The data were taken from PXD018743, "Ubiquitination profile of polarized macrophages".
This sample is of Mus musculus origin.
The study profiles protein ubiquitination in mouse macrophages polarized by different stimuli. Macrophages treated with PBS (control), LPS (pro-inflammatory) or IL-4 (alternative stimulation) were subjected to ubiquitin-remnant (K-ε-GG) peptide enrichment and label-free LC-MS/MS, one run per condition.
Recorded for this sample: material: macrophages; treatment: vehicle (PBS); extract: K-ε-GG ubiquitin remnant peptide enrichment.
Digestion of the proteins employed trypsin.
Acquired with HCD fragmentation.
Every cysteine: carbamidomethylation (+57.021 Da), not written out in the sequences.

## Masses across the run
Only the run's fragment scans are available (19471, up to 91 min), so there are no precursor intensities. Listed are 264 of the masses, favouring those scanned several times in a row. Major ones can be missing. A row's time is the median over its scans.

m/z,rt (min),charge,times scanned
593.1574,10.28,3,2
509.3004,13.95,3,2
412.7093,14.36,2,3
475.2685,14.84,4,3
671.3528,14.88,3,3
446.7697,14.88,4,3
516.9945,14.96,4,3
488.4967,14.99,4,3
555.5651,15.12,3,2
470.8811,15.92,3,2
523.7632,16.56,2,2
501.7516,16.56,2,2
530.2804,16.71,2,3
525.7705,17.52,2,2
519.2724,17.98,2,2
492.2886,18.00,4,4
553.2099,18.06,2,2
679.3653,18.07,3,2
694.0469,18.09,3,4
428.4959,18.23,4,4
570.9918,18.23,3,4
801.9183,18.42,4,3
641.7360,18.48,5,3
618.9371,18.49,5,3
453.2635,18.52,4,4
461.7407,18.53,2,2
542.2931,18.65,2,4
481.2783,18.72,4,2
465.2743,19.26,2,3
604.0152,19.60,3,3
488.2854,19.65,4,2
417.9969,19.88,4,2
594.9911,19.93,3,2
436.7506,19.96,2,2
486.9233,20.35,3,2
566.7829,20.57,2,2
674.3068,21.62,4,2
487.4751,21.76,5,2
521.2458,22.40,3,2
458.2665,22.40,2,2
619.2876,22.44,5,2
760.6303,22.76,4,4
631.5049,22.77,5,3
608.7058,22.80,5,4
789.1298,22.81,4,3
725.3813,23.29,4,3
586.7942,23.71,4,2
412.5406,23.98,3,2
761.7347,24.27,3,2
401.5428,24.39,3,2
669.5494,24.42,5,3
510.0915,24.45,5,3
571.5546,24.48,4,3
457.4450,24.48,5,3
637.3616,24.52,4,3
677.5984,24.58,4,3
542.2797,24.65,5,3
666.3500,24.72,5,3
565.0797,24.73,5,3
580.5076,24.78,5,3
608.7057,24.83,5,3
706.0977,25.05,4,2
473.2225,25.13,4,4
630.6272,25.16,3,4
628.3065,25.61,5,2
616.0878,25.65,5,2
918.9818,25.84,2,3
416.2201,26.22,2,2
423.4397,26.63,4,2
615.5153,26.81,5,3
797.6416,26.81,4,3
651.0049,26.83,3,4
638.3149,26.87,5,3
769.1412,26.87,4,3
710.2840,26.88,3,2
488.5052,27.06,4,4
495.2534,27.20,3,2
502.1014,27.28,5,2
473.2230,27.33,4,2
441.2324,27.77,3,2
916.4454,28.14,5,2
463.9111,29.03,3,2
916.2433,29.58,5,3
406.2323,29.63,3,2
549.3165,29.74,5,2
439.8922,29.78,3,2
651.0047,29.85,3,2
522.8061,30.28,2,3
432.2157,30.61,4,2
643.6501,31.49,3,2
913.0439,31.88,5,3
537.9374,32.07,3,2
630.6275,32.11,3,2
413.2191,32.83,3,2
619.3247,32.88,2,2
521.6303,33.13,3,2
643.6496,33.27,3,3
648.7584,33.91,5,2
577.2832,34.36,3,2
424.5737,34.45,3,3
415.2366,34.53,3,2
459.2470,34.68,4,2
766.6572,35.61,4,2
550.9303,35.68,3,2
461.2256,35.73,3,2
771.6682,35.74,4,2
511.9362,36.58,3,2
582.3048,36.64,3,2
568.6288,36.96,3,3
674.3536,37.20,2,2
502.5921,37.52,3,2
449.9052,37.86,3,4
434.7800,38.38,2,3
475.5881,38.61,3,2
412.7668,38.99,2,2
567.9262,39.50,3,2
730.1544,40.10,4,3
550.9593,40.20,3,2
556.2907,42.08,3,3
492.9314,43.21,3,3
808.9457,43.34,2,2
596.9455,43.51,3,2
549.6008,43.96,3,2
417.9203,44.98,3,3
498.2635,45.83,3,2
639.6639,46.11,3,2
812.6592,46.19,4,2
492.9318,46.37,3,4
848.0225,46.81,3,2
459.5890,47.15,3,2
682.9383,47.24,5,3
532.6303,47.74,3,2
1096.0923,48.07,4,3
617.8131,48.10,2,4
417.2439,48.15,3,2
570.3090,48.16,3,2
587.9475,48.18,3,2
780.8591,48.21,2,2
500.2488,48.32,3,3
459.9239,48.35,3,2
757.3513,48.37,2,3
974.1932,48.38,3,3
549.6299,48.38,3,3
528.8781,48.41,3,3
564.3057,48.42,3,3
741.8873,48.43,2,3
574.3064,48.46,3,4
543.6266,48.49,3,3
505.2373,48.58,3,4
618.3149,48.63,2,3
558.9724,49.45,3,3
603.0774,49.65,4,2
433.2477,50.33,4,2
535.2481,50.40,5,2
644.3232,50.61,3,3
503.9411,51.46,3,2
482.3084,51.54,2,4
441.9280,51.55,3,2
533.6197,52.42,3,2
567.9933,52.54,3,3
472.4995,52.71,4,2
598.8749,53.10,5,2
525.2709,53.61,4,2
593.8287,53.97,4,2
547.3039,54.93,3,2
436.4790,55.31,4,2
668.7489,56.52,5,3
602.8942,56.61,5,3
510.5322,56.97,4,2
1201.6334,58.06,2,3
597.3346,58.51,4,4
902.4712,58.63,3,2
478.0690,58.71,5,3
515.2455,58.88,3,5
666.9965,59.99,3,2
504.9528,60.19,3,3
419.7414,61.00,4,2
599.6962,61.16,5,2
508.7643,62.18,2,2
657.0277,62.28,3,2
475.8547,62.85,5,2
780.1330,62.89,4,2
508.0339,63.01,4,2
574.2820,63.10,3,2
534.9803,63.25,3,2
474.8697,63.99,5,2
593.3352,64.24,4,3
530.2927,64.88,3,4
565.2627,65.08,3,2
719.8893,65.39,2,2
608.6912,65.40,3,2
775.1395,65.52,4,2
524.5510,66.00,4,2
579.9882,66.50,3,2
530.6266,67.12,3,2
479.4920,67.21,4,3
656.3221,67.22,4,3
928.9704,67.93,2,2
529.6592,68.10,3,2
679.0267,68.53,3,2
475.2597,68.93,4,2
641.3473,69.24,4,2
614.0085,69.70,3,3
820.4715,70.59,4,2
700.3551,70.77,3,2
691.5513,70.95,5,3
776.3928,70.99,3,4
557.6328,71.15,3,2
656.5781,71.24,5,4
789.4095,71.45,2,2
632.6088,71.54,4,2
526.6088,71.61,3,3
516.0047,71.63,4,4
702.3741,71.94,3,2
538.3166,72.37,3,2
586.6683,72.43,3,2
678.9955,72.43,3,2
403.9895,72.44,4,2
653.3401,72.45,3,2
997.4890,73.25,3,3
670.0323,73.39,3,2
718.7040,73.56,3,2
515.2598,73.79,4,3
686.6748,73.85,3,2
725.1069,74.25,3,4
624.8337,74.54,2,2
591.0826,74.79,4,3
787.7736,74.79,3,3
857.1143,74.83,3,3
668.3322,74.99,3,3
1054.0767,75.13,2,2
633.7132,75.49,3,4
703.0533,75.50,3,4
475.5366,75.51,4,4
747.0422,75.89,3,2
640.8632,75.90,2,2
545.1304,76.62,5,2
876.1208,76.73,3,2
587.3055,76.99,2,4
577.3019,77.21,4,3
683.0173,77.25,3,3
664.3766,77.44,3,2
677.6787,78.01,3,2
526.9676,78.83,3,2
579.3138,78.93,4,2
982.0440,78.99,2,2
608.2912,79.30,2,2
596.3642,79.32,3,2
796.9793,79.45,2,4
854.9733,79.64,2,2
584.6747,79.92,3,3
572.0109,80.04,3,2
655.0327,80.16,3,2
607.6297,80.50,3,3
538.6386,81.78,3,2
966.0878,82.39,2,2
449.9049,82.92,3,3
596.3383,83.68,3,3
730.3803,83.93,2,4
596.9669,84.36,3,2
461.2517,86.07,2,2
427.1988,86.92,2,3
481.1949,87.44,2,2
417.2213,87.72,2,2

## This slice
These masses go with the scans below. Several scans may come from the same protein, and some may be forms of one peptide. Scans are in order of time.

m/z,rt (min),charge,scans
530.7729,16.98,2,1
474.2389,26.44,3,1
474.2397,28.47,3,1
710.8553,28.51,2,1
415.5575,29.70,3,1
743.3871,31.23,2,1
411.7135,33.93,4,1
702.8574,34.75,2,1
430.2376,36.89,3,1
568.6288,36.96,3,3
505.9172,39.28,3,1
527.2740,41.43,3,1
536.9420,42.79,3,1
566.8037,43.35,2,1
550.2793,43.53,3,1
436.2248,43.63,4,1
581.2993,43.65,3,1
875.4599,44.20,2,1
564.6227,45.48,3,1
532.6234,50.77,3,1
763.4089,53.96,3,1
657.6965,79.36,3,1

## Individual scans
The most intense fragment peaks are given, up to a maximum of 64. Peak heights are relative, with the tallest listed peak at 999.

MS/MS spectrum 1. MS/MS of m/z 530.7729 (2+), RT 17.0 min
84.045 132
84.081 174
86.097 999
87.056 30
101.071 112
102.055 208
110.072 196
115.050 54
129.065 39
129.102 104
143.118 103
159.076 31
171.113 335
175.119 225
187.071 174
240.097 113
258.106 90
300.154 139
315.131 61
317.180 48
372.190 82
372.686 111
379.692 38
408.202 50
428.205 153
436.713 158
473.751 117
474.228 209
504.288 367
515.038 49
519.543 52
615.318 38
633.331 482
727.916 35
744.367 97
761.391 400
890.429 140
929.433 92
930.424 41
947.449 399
Best candidate: LGEQESK[GG]R - 99%
Identified fragments:
- imm. L/I, 86.097
- y(4), 633.331
- y(5), 761.391
- y(7), 947.449
- y(3), 504.288
- b(2), 171.113
- y(1), 175.119
- y(7)²⁺, 474.228
- imm. E, 102.055
- GE internal, 187.071
- y(6)-H2O²⁺, 436.713
- y(6), 890.429
- b(3), 300.154
- imm. E-H2O, 84.045
- EQ-H2O internal, 240.097
- imm. Q, 101.071
- y(5)-NH3²⁺, 372.686
- a(2), 143.118
- y(5)-NH3, 744.367
- y(7)-H2O, 929.433
- EQ internal, 258.106
- y(5)-H2O²⁺, 372.190
- GEQ internal, 315.131
- y(7)-NH3, 930.424
- y(4)-H2O, 615.318
- GE-CO internal, 159.076

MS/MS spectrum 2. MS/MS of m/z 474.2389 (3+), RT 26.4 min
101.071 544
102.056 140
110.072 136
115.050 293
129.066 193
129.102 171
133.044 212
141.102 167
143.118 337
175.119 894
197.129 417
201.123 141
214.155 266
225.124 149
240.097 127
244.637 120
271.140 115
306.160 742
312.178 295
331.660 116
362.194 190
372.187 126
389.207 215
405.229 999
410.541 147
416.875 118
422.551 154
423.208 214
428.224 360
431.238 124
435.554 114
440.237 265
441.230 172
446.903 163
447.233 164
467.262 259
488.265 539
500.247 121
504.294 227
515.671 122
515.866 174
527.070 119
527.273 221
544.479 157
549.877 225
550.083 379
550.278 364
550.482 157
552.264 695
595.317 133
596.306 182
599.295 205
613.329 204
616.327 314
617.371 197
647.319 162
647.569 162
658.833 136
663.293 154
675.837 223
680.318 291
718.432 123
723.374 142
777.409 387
Best candidate: QLK[GG]EQQM[Oxidation]VMR - 99%
Identified fragments:
- y(3), 405.229
- y(1), 175.119
- y(2), 306.160
- y(4), 552.264
- a(1), 101.071
- y(4)-CH4SO, 488.265
- y(5)-CH4SO, 616.327
- y(5), 680.318
- a(2), 214.155
- b(3)-NH3, 467.262
- b(4), 613.329
- b(5)-H2O²⁺, 362.194
- b(4)-NH3, 596.306
- y(5)-NH3, 663.293
- b(2)-NH3, 225.124
- b(5)-H2O, 723.374
- imm. E, 102.056
- b(4)-H2O, 595.317
- K[GG]EQ internal, 500.247

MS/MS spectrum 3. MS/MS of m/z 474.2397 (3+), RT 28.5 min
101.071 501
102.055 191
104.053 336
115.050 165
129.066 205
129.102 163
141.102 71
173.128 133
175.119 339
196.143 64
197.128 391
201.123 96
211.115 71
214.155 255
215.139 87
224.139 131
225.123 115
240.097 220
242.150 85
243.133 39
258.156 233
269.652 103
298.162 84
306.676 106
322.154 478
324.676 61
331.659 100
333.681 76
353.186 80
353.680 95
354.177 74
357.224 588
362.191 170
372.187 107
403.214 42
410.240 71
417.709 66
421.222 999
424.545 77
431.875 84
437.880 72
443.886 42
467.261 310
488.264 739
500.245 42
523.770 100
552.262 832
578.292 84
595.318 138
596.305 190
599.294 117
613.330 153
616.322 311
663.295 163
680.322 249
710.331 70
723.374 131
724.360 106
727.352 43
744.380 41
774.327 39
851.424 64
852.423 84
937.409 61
The same precursor as scan 2, but 2 min later. A modification may sit on another residue here, which would move the fragments between the two sites. Shared peaks include scan 2's b(4), y(1), y(4) and y(5).
Best candidate: QLK[GG]EQQMVM[Oxidation]R - 99%
Identified fragments:
- y(3), 421.222
- y(4), 552.262
- y(4)-CH4SO, 488.264
- y(3)-CH4SO, 357.224
- a(1), 101.071
- y(2), 322.154
- y(1), 175.119
- imm. M, 104.053
- y(5)-CH4SO, 616.322
- b(3)-NH3, 467.261
- a(2), 214.155
- y(5), 680.322
- y(2)-CH4SO, 258.156
- imm. E, 102.055
- b(4)-NH3, 596.305
- b(5)-H2O²⁺, 362.191
- y(5)-NH3, 663.295
- b(4), 613.330
- b(4)-H2O, 595.318
- b(2)-H2O, 224.139
- b(5)-H2O, 723.374
- b(2)-NH3, 225.123
- K[GG]E internal, 372.187
- b(5)-NH3, 724.360
- b(2), 242.150
- b(6)-NH3, 852.423
- b(4)-H2O²⁺, 298.162
- K[GG]E-H2O internal, 354.177
- y(3)²⁺, 211.115
- y(3)-H2O, 403.214
- K[GG]EQ internal, 500.245
- y(6)-CH4SO, 744.380

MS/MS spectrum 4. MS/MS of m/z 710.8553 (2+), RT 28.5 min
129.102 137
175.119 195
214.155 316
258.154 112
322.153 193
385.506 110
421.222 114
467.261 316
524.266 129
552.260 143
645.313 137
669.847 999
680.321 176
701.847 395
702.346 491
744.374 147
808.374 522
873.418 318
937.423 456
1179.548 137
The same neutral mass as scan 2, in a different charge state, but 2 min later. A modification may sit on another residue here, which would move the fragments between the two sites. Recurring here: that scan's y(1), y(4) and y(5).
Best candidate: QLK[GG]EQQMVM[Oxidation]R - 99%
Identified fragments:
- y(6), 808.374
- p-NH3²⁺, 702.346
- y(7), 937.423
- p-H2O²⁺, 701.847
- y(7)-CH4SO, 873.418
- a(2), 214.155
- b(3)-NH3, 467.261
- y(1), 175.119
- y(2), 322.153
- y(5), 680.321
- y(4), 552.260
- y(8), 1179.548
- y(3), 421.222
- y(2)-CH4SO, 258.154

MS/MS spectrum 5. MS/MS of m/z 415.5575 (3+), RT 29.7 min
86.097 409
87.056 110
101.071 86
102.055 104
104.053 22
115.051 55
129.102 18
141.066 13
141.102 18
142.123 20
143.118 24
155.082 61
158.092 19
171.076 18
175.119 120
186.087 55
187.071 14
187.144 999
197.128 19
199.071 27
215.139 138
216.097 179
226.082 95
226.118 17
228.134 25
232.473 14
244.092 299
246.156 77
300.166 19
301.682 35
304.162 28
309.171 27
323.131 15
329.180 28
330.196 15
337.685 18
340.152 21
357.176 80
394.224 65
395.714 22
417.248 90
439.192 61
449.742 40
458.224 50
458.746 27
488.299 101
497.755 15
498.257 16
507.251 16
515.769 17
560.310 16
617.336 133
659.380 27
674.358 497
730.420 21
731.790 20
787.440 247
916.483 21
Best candidate: TINELGEK[GG]AR - 99%
Identified fragments:
- a(2), 187.144
- y(5), 674.358
- imm. L/I, 86.097
- NE internal, 244.092
- y(6), 787.440
- NE-CO internal, 216.097
- b(2), 215.139
- y(4), 617.336
- y(1), 175.119
- imm. N, 87.056
- imm. E, 102.055
- y(3), 488.299
- NE-H2O internal, 226.082
- INE internal, 357.176
- y(2), 246.156
- y(6)²⁺, 394.224
- b(4), 458.224
- y(7)-H2O²⁺, 449.742
- b(3), 329.180
- y(4)²⁺, 309.171
- y(7)²⁺, 458.746
- IN internal, 228.134
- y(7), 916.483
- y(4)-H2O²⁺, 300.166
- y(1)-NH3, 158.092
- b(2)-H2O, 197.128
- y(5)²⁺, 337.685
- y(8)²⁺, 515.769
- y(8)-NH3²⁺, 507.251
- GE internal, 187.071

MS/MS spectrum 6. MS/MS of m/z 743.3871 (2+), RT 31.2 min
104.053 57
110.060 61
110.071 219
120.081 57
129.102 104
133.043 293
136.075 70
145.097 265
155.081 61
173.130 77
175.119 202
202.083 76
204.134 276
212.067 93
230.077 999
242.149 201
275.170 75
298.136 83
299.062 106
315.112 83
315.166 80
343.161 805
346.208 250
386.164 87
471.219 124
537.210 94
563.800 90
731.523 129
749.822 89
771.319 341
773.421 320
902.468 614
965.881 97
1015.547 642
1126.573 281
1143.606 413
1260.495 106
Best candidate: NDIQLENAK[GG]AAGK - 99%
Identified fragments:
- b(2), 230.077
- b(3), 343.161
- y(9), 1015.547
- y(8), 902.468
- y(10), 1143.606
- y(7), 773.421
- y(10)-NH3, 1126.573
- y(2), 204.134
- y(4), 346.208
- IQ internal, 242.149
- b(4), 471.219
- y(1)-H2O, 129.102
- b(2)-H2O, 212.067
- y(10)-NH3²⁺, 563.800
- a(3), 315.166
- a(2), 202.083
- y(3), 275.170

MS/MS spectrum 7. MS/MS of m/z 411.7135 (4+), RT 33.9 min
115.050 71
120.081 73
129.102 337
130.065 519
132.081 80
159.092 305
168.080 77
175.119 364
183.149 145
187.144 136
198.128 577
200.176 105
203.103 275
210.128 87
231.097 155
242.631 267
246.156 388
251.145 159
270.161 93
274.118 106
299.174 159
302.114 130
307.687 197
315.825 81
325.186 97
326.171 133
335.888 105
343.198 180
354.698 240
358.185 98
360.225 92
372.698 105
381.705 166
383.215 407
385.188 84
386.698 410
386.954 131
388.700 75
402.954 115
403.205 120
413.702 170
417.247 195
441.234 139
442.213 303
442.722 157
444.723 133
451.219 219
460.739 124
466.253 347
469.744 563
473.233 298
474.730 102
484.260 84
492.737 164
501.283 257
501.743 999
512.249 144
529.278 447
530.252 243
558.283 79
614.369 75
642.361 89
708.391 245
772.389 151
Best candidate: KVDWLTEK[GG]M[Oxidation]HAR - 99%
Identified fragments:
- y(7)²⁺, 501.743
- y(7)-CH4SO²⁺, 469.744
- b(4), 529.278
- y(5)²⁺, 386.698
- y(3), 383.215
- y(2), 246.156
- y(1), 175.119
- y(4)-CH4SO, 466.253
- imm. W, 159.092
- y(6)-H2O²⁺, 442.213
- TEK[GG] internal, 473.233
- a(4), 501.283
- y(5)-CH4SO, 708.391
- y(4), 530.252
- y(5)-CH4SO²⁺, 354.698
- y(6)²⁺, 451.219
- b(3), 343.198
- y(7)-H2O²⁺, 492.737
- y(5), 772.389
- b(4)-NH3, 512.249
- b(3)-NH3, 326.171
- a(2), 200.176
- b(3)-H2O, 325.186
- b(5), 642.361
- y(8)²⁺, 558.283
- a(5), 614.369

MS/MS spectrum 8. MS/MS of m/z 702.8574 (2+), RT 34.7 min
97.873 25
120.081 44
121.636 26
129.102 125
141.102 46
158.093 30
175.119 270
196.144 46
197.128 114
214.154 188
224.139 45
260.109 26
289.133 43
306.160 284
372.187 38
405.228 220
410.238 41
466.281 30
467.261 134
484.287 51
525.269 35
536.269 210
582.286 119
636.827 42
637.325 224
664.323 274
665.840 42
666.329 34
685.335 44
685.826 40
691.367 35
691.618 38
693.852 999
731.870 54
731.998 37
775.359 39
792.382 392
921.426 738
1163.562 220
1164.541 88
Compared with scan 2, this peptide measures about 15.99 Da lighter. Shared peaks include scan 2's y(1), y(2) and y(3). Moved by the same mass: that scan's y(4) to 536.269, y(5) to 664.323.
Best candidate: QLK[GG]EQQMVMR - 99%
Identified fragments:
- p-H2O²⁺, 693.852
- y(7), 921.426
- y(6), 792.382
- y(2), 306.160
- y(5), 664.323
- y(1), 175.119
- y(3), 405.228
- y(8), 1163.562
- y(4), 536.269
- a(2), 214.154
- b(3)-NH3, 467.261
- y(8)²⁺, 582.286
- b(3), 484.287
- b(2)-H2O, 224.139
- y(2)-NH3, 289.133
- y(6)-NH3, 775.359
- K[GG]E internal, 372.187
- b(3)-H2O, 466.281
- y(1)-NH3, 158.093

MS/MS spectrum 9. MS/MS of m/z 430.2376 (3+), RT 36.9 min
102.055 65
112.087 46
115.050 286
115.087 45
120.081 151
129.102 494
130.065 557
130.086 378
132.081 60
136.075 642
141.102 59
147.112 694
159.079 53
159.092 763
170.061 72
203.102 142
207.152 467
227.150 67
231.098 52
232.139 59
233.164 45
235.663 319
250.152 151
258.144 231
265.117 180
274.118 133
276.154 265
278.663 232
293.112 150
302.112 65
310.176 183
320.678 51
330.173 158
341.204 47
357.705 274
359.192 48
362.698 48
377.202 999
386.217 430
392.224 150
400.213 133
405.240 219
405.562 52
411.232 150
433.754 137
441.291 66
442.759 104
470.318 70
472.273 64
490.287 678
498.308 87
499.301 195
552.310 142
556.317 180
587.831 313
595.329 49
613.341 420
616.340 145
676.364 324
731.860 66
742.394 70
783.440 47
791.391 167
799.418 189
Best candidate: RK[GG]VDWLTEK - 99%
Identified fragments:
- y(3), 377.202
- imm. W, 159.092
- y(1), 147.112
- y(4), 490.287
- y(1)-H2O, 129.102
- b(4), 613.341
- y(1)-NH3, 130.086
- y(5), 676.364
- y(2), 276.154
- y(2)-H2O, 258.144
- b(5), 799.418
- y(6), 791.391
- y(5)-NH3²⁺, 330.173
- TE-CO internal, 203.102
- DW-CO internal, 274.118
- b(5)²⁺, 400.213
- b(3), 498.308
- a(3), 470.318
- DW internal, 302.112
- imm. E, 102.055
- y(4)-H2O, 472.273
- TE internal, 231.098
- b(4)-H2O, 595.329
- y(3)-H2O, 359.192
- imm. R-NH3, 112.087

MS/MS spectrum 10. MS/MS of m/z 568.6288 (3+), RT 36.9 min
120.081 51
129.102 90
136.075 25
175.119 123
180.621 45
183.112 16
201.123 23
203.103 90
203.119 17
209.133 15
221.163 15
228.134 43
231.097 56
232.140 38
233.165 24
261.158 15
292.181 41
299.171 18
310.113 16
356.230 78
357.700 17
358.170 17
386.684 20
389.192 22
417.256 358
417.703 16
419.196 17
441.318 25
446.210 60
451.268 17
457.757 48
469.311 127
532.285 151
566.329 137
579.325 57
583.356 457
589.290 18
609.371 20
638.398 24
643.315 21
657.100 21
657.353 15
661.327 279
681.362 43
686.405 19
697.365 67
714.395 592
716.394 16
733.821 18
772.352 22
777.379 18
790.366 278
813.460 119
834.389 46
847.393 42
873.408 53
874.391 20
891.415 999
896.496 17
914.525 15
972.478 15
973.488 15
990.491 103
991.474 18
Best candidate: KGVAINMVTEEDK[GG]R - 99%
Identified fragments:
- y(6), 891.415
- b(7), 714.395
- b(6), 583.356
- y(2), 417.256
- y(4), 661.327
- y(5), 790.366
- y(3), 532.285
- b(6)-NH3, 566.329
- b(5), 469.311
- y(1), 175.119
- b(8), 813.460
- y(7), 990.491
- TE-CO internal, 203.103
- b(4), 356.230
- b(7)-NH3, 697.365
- y(6)²⁺, 446.210
- TE internal, 231.097
- y(6)-H2O, 873.408
- b(9)²⁺, 457.757
- IN internal, 228.134
- b(6)²⁺, 292.181
- a(5), 441.318
- VT internal, 201.123
- y(5)-H2O, 772.352
- y(4)-H2O, 643.315
- y(5)-H2O²⁺, 386.684
- y(6)-NH3, 874.391
- a(7), 686.405
- AIN internal, 299.171
- DK[GG] internal, 358.170
- b(7)²⁺, 357.700
- b(9)-H2O, 896.496
- VT-H2O internal, 183.112
- y(2)²⁺, 209.133
- b(9), 914.525
- y(7)-H2O M+1, 973.488
- y(7)-H2O, 972.478

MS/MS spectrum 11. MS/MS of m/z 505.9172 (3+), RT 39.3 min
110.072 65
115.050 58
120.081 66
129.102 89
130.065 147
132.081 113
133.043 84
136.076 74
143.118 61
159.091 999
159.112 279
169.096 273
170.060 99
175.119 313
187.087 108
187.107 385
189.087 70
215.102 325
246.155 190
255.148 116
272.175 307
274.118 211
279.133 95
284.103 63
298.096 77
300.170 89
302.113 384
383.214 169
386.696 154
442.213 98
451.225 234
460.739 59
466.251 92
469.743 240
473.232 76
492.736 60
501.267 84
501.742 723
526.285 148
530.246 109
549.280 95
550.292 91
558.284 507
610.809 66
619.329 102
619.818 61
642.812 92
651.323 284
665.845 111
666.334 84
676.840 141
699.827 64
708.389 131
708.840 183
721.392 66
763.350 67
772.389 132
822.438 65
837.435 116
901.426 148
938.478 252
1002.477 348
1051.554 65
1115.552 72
Against scan 7, this peptide measures about 128.10 Da lighter. The peaks in common include that scan's y(1), y(2), y(3), y(4), y(5), y(5)²⁺, y(7)²⁺ and y(8)²⁺. Shifted by that mass: that scan's b(3) to 215.102 (b(2) here).
Best candidate: VDWLTEK[GG]M[Oxidation]HAR - 99%
Identified fragments:
- imm. W, 159.091
- y(7)²⁺, 501.742
- y(8)²⁺, 558.284
- a(2), 187.107
- DW internal, 302.113
- y(7), 1002.477
- b(2), 215.102
- y(1), 175.119
- WL-CO internal, 272.175
- y(9)²⁺, 651.323
- y(7)-CH4SO, 938.478
- y(7)-CH4SO²⁺, 469.743
- DW-CO internal, 274.118
- y(2), 246.155
- y(10)²⁺, 708.840
- y(3), 383.214
- y(5)²⁺, 386.696
- y(8)-CH4SO²⁺, 526.285
- y(6), 901.426
- y(10)-CH4SO²⁺, 676.840
- y(5), 772.389
- y(5)-CH4SO, 708.389
- y(6)-CH4SO, 837.435
- y(4), 530.246
- y(6)-H2O²⁺, 442.213
- y(8)-H2O²⁺, 549.280
- y(4)-CH4SO, 466.251
- y(9)-NH3²⁺, 642.812
- WL internal, 300.170
- TEK[GG] internal, 473.232
- y(8), 1115.552
- imm. H, 110.072
- y(10)-H2O²⁺, 699.827
- y(7)-H2O²⁺, 492.736

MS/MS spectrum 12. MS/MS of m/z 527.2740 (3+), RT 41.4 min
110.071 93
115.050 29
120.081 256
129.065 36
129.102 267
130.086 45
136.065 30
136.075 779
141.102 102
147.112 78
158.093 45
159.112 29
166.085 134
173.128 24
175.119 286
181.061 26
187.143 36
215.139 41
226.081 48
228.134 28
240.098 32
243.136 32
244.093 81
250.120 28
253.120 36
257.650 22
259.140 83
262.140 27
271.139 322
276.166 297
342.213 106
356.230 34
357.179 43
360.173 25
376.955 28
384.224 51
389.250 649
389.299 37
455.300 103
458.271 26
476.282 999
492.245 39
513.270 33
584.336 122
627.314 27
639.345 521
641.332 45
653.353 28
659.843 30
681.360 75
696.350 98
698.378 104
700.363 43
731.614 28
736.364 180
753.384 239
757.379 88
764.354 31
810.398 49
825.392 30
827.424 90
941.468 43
Best candidate: VK[GG]IENENYSLTR - 99%
Identified fragments:
- y(4), 476.282
- imm. Y, 136.075
- y(3), 389.250
- y(5), 639.345
- y(2), 276.166
- y(1), 175.119
- y(6), 753.384
- y(6)-NH3, 736.364
- b(4), 584.336
- b(2), 342.213
- b(5), 698.378
- b(3), 455.300
- b(6), 827.424
- y(2)-NH3, 259.140
- EN internal, 244.093
- b(5)-NH3, 681.360
- b(6)-NH3, 810.398
- EN-H2O internal, 226.081
- y(1)-NH3, 158.093
- IEN internal, 357.179
- b(7), 941.468
- LT internal, 215.139
- LT-CO internal, 187.143
- K[GG]I internal, 356.230
- IE internal, 243.136
- y(4)-H2O, 458.271

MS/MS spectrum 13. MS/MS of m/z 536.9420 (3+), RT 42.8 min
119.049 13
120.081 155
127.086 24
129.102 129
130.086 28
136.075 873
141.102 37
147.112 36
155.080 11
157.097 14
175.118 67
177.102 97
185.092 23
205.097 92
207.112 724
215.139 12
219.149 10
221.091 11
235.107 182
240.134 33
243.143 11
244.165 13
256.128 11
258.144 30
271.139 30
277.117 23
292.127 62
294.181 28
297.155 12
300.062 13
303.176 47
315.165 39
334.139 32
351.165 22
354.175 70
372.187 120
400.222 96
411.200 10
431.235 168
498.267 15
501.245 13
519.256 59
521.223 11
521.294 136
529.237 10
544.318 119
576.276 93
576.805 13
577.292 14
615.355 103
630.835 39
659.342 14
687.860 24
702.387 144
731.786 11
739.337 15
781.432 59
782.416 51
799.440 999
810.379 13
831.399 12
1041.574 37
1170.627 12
Best candidate: AYGFEK[GG]PSAIQQR - 99%
Identified fragments:
- y(7), 799.440
- imm. Y, 136.075
- a(2), 207.112
- b(2), 235.107
- y(3), 431.235
- imm. F, 120.081
- y(6), 702.387
- y(8)²⁺, 521.294
- EK[GG] internal, 372.187
- y(4), 544.318
- y(5), 615.355
- GF-CO internal, 177.102
- y(7)²⁺, 400.222
- GFEK[GG] internal, 576.276
- GF internal, 205.097
- EK[GG]-H2O internal, 354.175
- y(1), 175.118
- b(3), 292.127
- y(7)-H2O, 781.432
- FEK[GG] internal, 519.256
- y(7)-NH3, 782.416
- y(2), 303.176
- y(8), 1041.574
- GFE internal, 334.139
- y(11)²⁺, 687.860
- PS internal, 185.092
- FE internal, 277.117
- K[GG]PSA internal, 498.267
- y(9)-NH3²⁺, 577.292
- y(10)²⁺, 659.342
- PS-CO internal, 157.097
- y(9)-H2O²⁺, 576.805
- b(6), 810.379
- FEK[GG]-H2O internal, 501.245
- y(9), 1170.627
- YG internal, 221.091
- PSA internal, 256.128

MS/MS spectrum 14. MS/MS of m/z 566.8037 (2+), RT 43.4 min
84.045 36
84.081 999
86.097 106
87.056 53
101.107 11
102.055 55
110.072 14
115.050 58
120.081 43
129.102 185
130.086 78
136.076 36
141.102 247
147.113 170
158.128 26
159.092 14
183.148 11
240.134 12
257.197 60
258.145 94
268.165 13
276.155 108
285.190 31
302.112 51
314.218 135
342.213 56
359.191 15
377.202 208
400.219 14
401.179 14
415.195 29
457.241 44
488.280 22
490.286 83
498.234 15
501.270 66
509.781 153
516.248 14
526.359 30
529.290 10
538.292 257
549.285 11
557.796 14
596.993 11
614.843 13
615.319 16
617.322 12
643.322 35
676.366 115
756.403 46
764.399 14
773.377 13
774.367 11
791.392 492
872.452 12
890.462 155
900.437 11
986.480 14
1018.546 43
Compared with scan 9, this peptide measures about 156.10 Da lighter. Recurring here: scan 9's y(1), y(2), y(3), y(4), y(5) and y(6). Moved by the same mass: scan 9's b(3) to 342.213 (b(2) here), b(4) to 457.241 (b(3) here), b(5) to 643.322 (b(4) here).
Best candidate: K[GG]VDWLTEK - 99%
Identified fragments:
- imm. K-NH3, 84.081
- y(6), 791.392
- y(3), 377.202
- y(1)-H2O, 129.102
- y(1), 147.113
- y(7), 890.462
- a(2), 314.218
- y(5), 676.366
- y(2), 276.155
- imm. L/I, 86.097
- y(2)-H2O, 258.145
- y(4), 490.286
- y(1)-NH3, 130.086
- b(2), 342.213
- imm. E, 102.055
- DW internal, 302.112
- b(5), 756.403
- b(3), 457.241
- imm. E-H2O, 84.045
- b(4), 643.322
- DWL internal, 415.195
- y(3)-H2O, 359.191
- DWLT internal, 516.248
- p-H2O²⁺, 557.796
- VDW internal, 401.179
- imm. W, 159.092
- y(6)-H2O, 773.377
- y(7)-H2O, 872.452
- imm. K, 101.107
- y(6)-NH3, 774.367

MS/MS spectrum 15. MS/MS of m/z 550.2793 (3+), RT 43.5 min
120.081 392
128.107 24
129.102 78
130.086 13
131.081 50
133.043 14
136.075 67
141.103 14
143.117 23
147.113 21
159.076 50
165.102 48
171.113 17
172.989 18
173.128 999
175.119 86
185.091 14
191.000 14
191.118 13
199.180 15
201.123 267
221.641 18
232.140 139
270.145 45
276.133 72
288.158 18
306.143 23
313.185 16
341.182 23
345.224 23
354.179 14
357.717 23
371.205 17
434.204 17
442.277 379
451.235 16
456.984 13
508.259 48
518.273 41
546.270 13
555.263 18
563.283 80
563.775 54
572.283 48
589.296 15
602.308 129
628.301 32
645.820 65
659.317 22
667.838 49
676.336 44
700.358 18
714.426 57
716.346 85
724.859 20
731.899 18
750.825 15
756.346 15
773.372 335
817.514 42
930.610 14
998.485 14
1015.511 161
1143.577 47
Best candidate: SLSAFQK[GG]GNCPLGR - 99%
Identified fragments:
- a(2), 173.128
- imm. F, 120.081
- y(4), 442.277
- y(7), 773.372
- b(2), 201.123
- y(8), 1015.511
- y(2), 232.140
- y(5), 602.308
- y(1), 175.119
- y(6), 716.346
- FQ internal, 276.133
- y(10)²⁺, 645.820
- y(9)-NH3²⁺, 563.775
- SA internal, 159.076
- SA-CO internal, 131.081
- y(8)²⁺, 508.259
- y(9)²⁺, 572.283
- y(9), 1143.577
- b(3)-H2O, 270.145
- FQK[GG] internal, 518.273
- LG-CO internal, 143.117
- SAF internal, 306.143
- b(4)-H2O, 341.182
- y(3), 345.224
- y(12)²⁺, 724.859
- y(4)²⁺, 221.641
- b(3), 288.158
- SAFQ internal, 434.204
- LG internal, 171.113
- QK[GG] internal, 371.205
- y(7)-NH3, 756.346
- imm. C(cam), 133.043
- y(8)-NH3, 998.485

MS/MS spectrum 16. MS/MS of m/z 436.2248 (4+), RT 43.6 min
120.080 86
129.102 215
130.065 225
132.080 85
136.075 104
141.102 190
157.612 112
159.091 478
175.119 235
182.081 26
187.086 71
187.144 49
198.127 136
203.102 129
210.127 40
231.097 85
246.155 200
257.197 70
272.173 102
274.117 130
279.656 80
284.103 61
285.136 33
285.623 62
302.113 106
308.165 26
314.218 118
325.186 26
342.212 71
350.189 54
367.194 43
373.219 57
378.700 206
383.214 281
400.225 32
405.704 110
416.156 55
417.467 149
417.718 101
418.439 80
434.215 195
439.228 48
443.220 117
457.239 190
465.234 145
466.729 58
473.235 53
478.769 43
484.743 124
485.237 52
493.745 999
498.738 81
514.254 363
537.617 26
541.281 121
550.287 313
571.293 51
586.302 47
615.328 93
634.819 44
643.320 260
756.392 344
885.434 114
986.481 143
Compared with scan 7, the neutral mass is about 98.05 Da heavier. Shared peaks include that scan's y(1), y(2) and y(3).
Best candidate: K[GG]VDWLTEK[GG]MHAR - 65%
Identified fragments:
- b(7)²⁺, 493.745
- imm. W, 159.091
- y(4), 514.254
- b(5), 756.392
- y(8)²⁺, 550.287
- y(3), 383.214
- b(4), 643.320
- y(1), 175.119
- b(5)²⁺, 378.700
- y(2), 246.155
- y(6)-H2O²⁺, 434.215
- b(3), 457.239
- b(7), 986.481
- DW-CO internal, 274.117
- TE-CO internal, 203.102
- b(7)-H2O²⁺, 484.743
- y(8)-H2O²⁺, 541.281
- a(2), 314.218
- y(6)²⁺, 443.220
- y(6), 885.434
- DW internal, 302.113
- TE internal, 231.097
- b(2), 342.212
- TEK[GG] internal, 473.235
- b(7)-NH3²⁺, 485.237
- b(3)-H2O, 439.228
- y(9)-NH3²⁺, 634.819
- y(8)³⁺, 367.194
- b(2)-NH3, 325.186

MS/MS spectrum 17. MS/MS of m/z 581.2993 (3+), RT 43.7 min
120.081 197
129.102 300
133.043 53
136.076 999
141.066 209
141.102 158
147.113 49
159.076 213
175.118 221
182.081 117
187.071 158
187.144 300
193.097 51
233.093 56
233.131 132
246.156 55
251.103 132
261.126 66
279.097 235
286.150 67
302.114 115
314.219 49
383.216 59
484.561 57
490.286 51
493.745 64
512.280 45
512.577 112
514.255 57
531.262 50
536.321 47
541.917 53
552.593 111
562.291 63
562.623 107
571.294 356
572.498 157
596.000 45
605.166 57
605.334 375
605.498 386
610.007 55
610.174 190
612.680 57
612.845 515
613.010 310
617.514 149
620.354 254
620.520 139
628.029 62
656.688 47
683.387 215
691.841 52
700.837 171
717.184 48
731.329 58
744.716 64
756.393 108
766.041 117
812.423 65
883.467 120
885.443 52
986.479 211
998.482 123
Best candidate: K[GG]VDWLTEK[GG]MHAR - 40%
Identified fragments:
- y(1), 175.118
- b(7), 986.479
- y(10)²⁺, 700.837
- b(5), 756.393
- b(7)²⁺, 493.745
- y(3), 383.216
- y(4), 514.255
- y(2), 246.156
- y(10)-H2O²⁺, 691.841
- y(6), 885.443
- a(2), 314.219

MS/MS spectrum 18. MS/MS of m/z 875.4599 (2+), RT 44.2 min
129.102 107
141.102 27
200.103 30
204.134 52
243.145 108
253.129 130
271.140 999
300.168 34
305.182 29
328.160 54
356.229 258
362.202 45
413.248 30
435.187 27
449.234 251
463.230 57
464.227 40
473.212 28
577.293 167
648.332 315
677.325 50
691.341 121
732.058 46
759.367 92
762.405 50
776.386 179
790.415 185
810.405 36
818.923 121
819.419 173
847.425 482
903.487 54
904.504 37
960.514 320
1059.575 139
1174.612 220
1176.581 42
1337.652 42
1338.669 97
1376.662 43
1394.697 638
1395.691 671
Best candidate: IK[GG]GYDVIAQAQSGTGK - 99%
Identified fragments:
- AQA internal, 271.140
- y(14) M+1, 1395.691
- y(14), 1394.697
- y(9), 847.425
- y(10), 960.514
- y(7), 648.332
- b(2), 356.229
- y(5), 449.234
- y(12), 1174.612
- b(6), 790.415
- y(8), 776.386
- y(15)²⁺ M+1, 819.419
- y(6), 577.293
- y(11), 1059.575
- b(5), 691.341
- y(15)²⁺, 818.923
- y(1)-H2O, 129.102
- y(8)-NH3, 759.367
- K[GG]GY internal, 463.230
- QAQ internal, 328.160
- b(7), 903.487
- y(2), 204.134
- y(4), 362.202
- y(14)-H2O, 1376.662
- y(13), 1337.652
- y(15)-NH3²⁺, 810.405
- K[GG]G internal, 300.168
- b(3), 413.248
- AQ internal, 200.103
- y(3), 305.182
- GYDV internal, 435.187

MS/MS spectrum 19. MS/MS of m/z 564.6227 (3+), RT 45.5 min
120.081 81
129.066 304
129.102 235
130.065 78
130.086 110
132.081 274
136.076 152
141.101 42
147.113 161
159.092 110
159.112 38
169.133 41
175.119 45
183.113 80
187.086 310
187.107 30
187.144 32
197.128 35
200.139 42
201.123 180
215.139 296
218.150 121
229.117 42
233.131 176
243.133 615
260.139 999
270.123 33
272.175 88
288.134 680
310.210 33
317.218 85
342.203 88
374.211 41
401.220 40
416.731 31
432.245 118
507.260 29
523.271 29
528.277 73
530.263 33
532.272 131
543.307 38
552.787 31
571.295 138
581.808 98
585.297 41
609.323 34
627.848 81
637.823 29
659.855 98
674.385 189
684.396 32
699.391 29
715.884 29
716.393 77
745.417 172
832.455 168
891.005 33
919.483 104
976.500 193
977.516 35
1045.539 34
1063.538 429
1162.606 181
Best candidate: TWIEVSGSSAK[GG]DVAK - 99%
Identified fragments:
- a(2), 260.139
- b(2), 288.134
- IE internal, 243.133
- y(10), 1063.538
- IE-CO internal, 215.139
- y(1)-H2O, 129.102
- y(9), 976.500
- y(5), 674.385
- y(11), 1162.606
- y(2)-NH3, 201.123
- y(6), 745.417
- y(7), 832.455
- y(1), 147.113
- y(10)²⁺, 532.272
- y(2), 218.150
- y(4), 432.245
- y(1)-NH3, 130.086
- imm. W, 159.092
- y(8), 919.483
- y(11)²⁺, 581.808
- IEV internal, 342.203
- y(3), 317.218
- AK[GG]DV internal, 528.277
- y(2)-H2O, 200.139
- EV internal, 229.117
- b(3), 401.220
- y(3)²⁺, 159.112
- y(10)-H2O, 1045.539
- b(2)-H2O, 270.123
- b(4), 530.263
- y(7)²⁺, 416.731
- VS internal, 187.107
- y(10)-H2O²⁺, 523.271
- y(12)-NH3²⁺, 637.823

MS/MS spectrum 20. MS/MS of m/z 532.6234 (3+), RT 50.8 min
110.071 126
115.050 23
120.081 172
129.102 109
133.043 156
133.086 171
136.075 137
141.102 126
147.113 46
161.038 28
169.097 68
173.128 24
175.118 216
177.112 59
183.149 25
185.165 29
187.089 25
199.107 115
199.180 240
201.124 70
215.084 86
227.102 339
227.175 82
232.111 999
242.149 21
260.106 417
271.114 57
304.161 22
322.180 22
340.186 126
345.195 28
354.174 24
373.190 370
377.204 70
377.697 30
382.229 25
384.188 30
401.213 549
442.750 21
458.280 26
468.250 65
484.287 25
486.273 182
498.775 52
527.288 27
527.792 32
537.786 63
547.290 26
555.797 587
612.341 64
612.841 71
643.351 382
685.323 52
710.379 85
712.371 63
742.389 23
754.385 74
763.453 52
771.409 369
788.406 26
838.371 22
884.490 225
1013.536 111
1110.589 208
Best candidate: CVILPEIQK[GG]PER - 99%
Identified fragments:
- a(2), 232.111
- y(8)²⁺, 555.797
- y(3), 401.213
- b(2), 260.106
- y(4), 643.351
- b(3), 373.190
- y(5), 771.409
- PE internal, 227.102
- IL-CO internal, 199.180
- y(6), 884.490
- y(1), 175.118
- y(8), 1110.589
- b(4), 486.273
- a(1), 133.043
- LPE internal, 340.186
- PE-CO internal, 199.107
- y(7), 1013.536
- PEIQK[GG] internal, 710.379
- IL internal, 227.175
- y(5)-NH3, 754.385
- y(9)²⁺ M+1, 612.841
- y(5)-H2O²⁺, 377.204
- y(9)²⁺, 612.341
- b(6), 712.371
- y(5)-NH3²⁺, 377.697
- y(3)-NH3, 384.188
- a(3), 345.195
- a(4), 458.280
- IQK[GG] internal, 484.287
- y(4)²⁺, 322.180
- y(2), 304.161
- IQ internal, 242.149
- y(6)²⁺, 442.750

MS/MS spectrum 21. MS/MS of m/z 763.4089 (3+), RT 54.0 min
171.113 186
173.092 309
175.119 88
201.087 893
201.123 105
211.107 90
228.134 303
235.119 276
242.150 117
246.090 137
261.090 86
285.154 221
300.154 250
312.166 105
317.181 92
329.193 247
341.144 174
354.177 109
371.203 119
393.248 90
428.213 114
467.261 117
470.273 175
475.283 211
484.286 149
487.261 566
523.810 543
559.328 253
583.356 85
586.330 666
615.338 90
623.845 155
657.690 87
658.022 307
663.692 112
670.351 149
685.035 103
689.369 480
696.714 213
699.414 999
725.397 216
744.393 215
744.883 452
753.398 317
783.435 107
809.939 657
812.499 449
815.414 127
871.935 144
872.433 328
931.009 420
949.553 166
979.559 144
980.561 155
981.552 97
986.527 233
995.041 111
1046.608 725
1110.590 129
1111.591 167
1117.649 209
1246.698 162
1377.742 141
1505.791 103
Best candidate: AEVQK[GG]LQMEAPHIIVGTPGR - 99%
Identified fragments:
- y(7), 699.414
- b(2), 201.087
- y(10), 1046.608
- y(6), 586.330
- y(15)²⁺, 809.939
- y(5), 487.261
- y(10)²⁺, 523.810
- y(13)²⁺, 689.369
- y(14)-NH3²⁺, 744.883
- y(8), 812.499
- y(16)²⁺, 931.009
- y(14)²⁺, 753.398
- a(2), 173.092
- VQ internal, 228.134
- PH internal, 235.119
- y(11)²⁺, 559.328
- b(3), 300.154
- y(3), 329.193
- y(17)-NH3²⁺, 986.527
- y(6)-NH3²⁺, 285.154
- y(14)-H2O²⁺, 744.393
- y(18)³⁺, 696.714
- y(9)²⁺, 475.283
- y(11), 1117.649
- VQK[GG] internal, 470.273
- y(9), 949.553
- y(12), 1246.698
- y(12)²⁺, 623.845
- b(5), 670.351
- QK[GG]L internal, 484.286
- QK[GG] internal, 371.203
- LQ internal, 242.150
- b(4), 428.213
- y(17)³⁺, 663.692
- y(17)²⁺, 995.041
- b(6), 783.435
- y(3)-NH3, 312.166
- y(14), 1505.791
- y(12)-NH3²⁺, 615.338
- y(1), 175.119
- ME internal, 261.090
- VQK[GG]L internal, 583.356

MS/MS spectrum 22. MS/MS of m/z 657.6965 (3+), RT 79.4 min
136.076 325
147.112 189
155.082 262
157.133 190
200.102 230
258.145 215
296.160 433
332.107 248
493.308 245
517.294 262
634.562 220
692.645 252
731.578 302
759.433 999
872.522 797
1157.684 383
Best candidate: QALASEDVTALLK[GG]QLEK - 90%
Identified fragments:
- y(5), 759.433
- y(6), 872.522
- b(3)-NH3, 296.160
- y(9), 1157.684
- y(4), 517.294
- SED internal, 332.107
- y(7)²⁺, 493.308
- b(2), 200.102
- y(2)-H2O, 258.145
- y(1), 147.112

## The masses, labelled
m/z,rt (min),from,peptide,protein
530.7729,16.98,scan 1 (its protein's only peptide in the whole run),LGEQESK[GG]R,Kpna6 (rests on one peptide)
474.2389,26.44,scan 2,QLK[GG]EQQM[Oxidation]VMR,Sec61a1 (or a close relative)
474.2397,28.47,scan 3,QLK[GG]EQQMVM[Oxidation]R,Sec61a1 (or a close relative)
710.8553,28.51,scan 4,QLK[GG]EQQMVM[Oxidation]R,Sec61a1 (or a close relative)
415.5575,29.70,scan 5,TINELGEK[GG]AR,Dlst
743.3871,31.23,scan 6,NDIQLENAK[GG]AAGK,Slfn2
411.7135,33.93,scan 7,KVDWLTEK[GG]M[Oxidation]HAR,Eif4a1 (or a close relative)
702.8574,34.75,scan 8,QLK[GG]EQQMVMR,Sec61a1 (or a close relative)
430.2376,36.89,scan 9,RK[GG]VDWLTEK,Eif4a1 (or a close relative)
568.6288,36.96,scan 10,KGVAINMVTEEDK[GG]R,Eif4a1
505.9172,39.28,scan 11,VDWLTEK[GG]M[Oxidation]HAR,Eif4a1 (or a close relative)
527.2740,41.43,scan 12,VK[GG]IENENYSLTR,Slfn2
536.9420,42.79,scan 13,AYGFEK[GG]PSAIQQR,Eif4a1 (or a close relative)
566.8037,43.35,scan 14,K[GG]VDWLTEK,Eif4a1 (or a close relative)
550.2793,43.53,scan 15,SLSAFQK[GG]GNCPLGR,Dlst
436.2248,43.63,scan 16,K[GG]VDWLTEK[GG]MHAR (uncertain),"Eif4a1 (or a close relative), if the peptide is right"
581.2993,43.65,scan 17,K[GG]VDWLTEK[GG]MHAR (only a guess),"Eif4a1 (or a close relative), if the peptide is right"
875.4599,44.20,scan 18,IK[GG]GYDVIAQAQSGTGK,Eif4a1 (or a close relative)
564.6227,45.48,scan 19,TWIEVSGSSAK[GG]DVAK,Sec61a1 (or a close relative)
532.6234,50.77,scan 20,CVILPEIQK[GG]PER,Sec61a1
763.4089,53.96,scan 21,AEVQK[GG]LQMEAPHIIVGTPGR,Eif4a1
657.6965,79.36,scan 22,QALASEDVTALLK[GG]QLEK,Kdm5d

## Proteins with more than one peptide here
- Scans 2, 3, 4, 8, 19 and 20: 3 peptides of Protein transport protein Sec61 subunit alpha isoform 1 (Sec61a1, P61620). These scans cover residues 13-24 and 378-402 of its 476 residues. 2 of the peptides could also come from a close relative.
- Scans 5 and 15: 2 peptides of Dihydrolipoyllysine-residue succinyltransferase component of 2-oxoglutarate dehydrogenase complex, mitochondrial (Dlst, Q9D2G2). These scans cover residues 15-28 and 347-356 of its 454 residues.
- Scans 6 and 12: 2 peptides of Schlafen family member 2 (Slfn2, Q9Z0I6). These scans cover residues 18-30 and 91-102 of its 378 residues.
- Scans 7, 9, 10, 11, 13, 14, 18 and 21: 8 peptides of Eukaryotic initiation factor 4A-I (Eif4a1, P60843). These scans cover residues 49-61, 67-82, 142-161, 283-295 and 369-382 of its 406 residues. 6 of the peptides could also come from a close relative. Scans 16 and 17 may belong here too.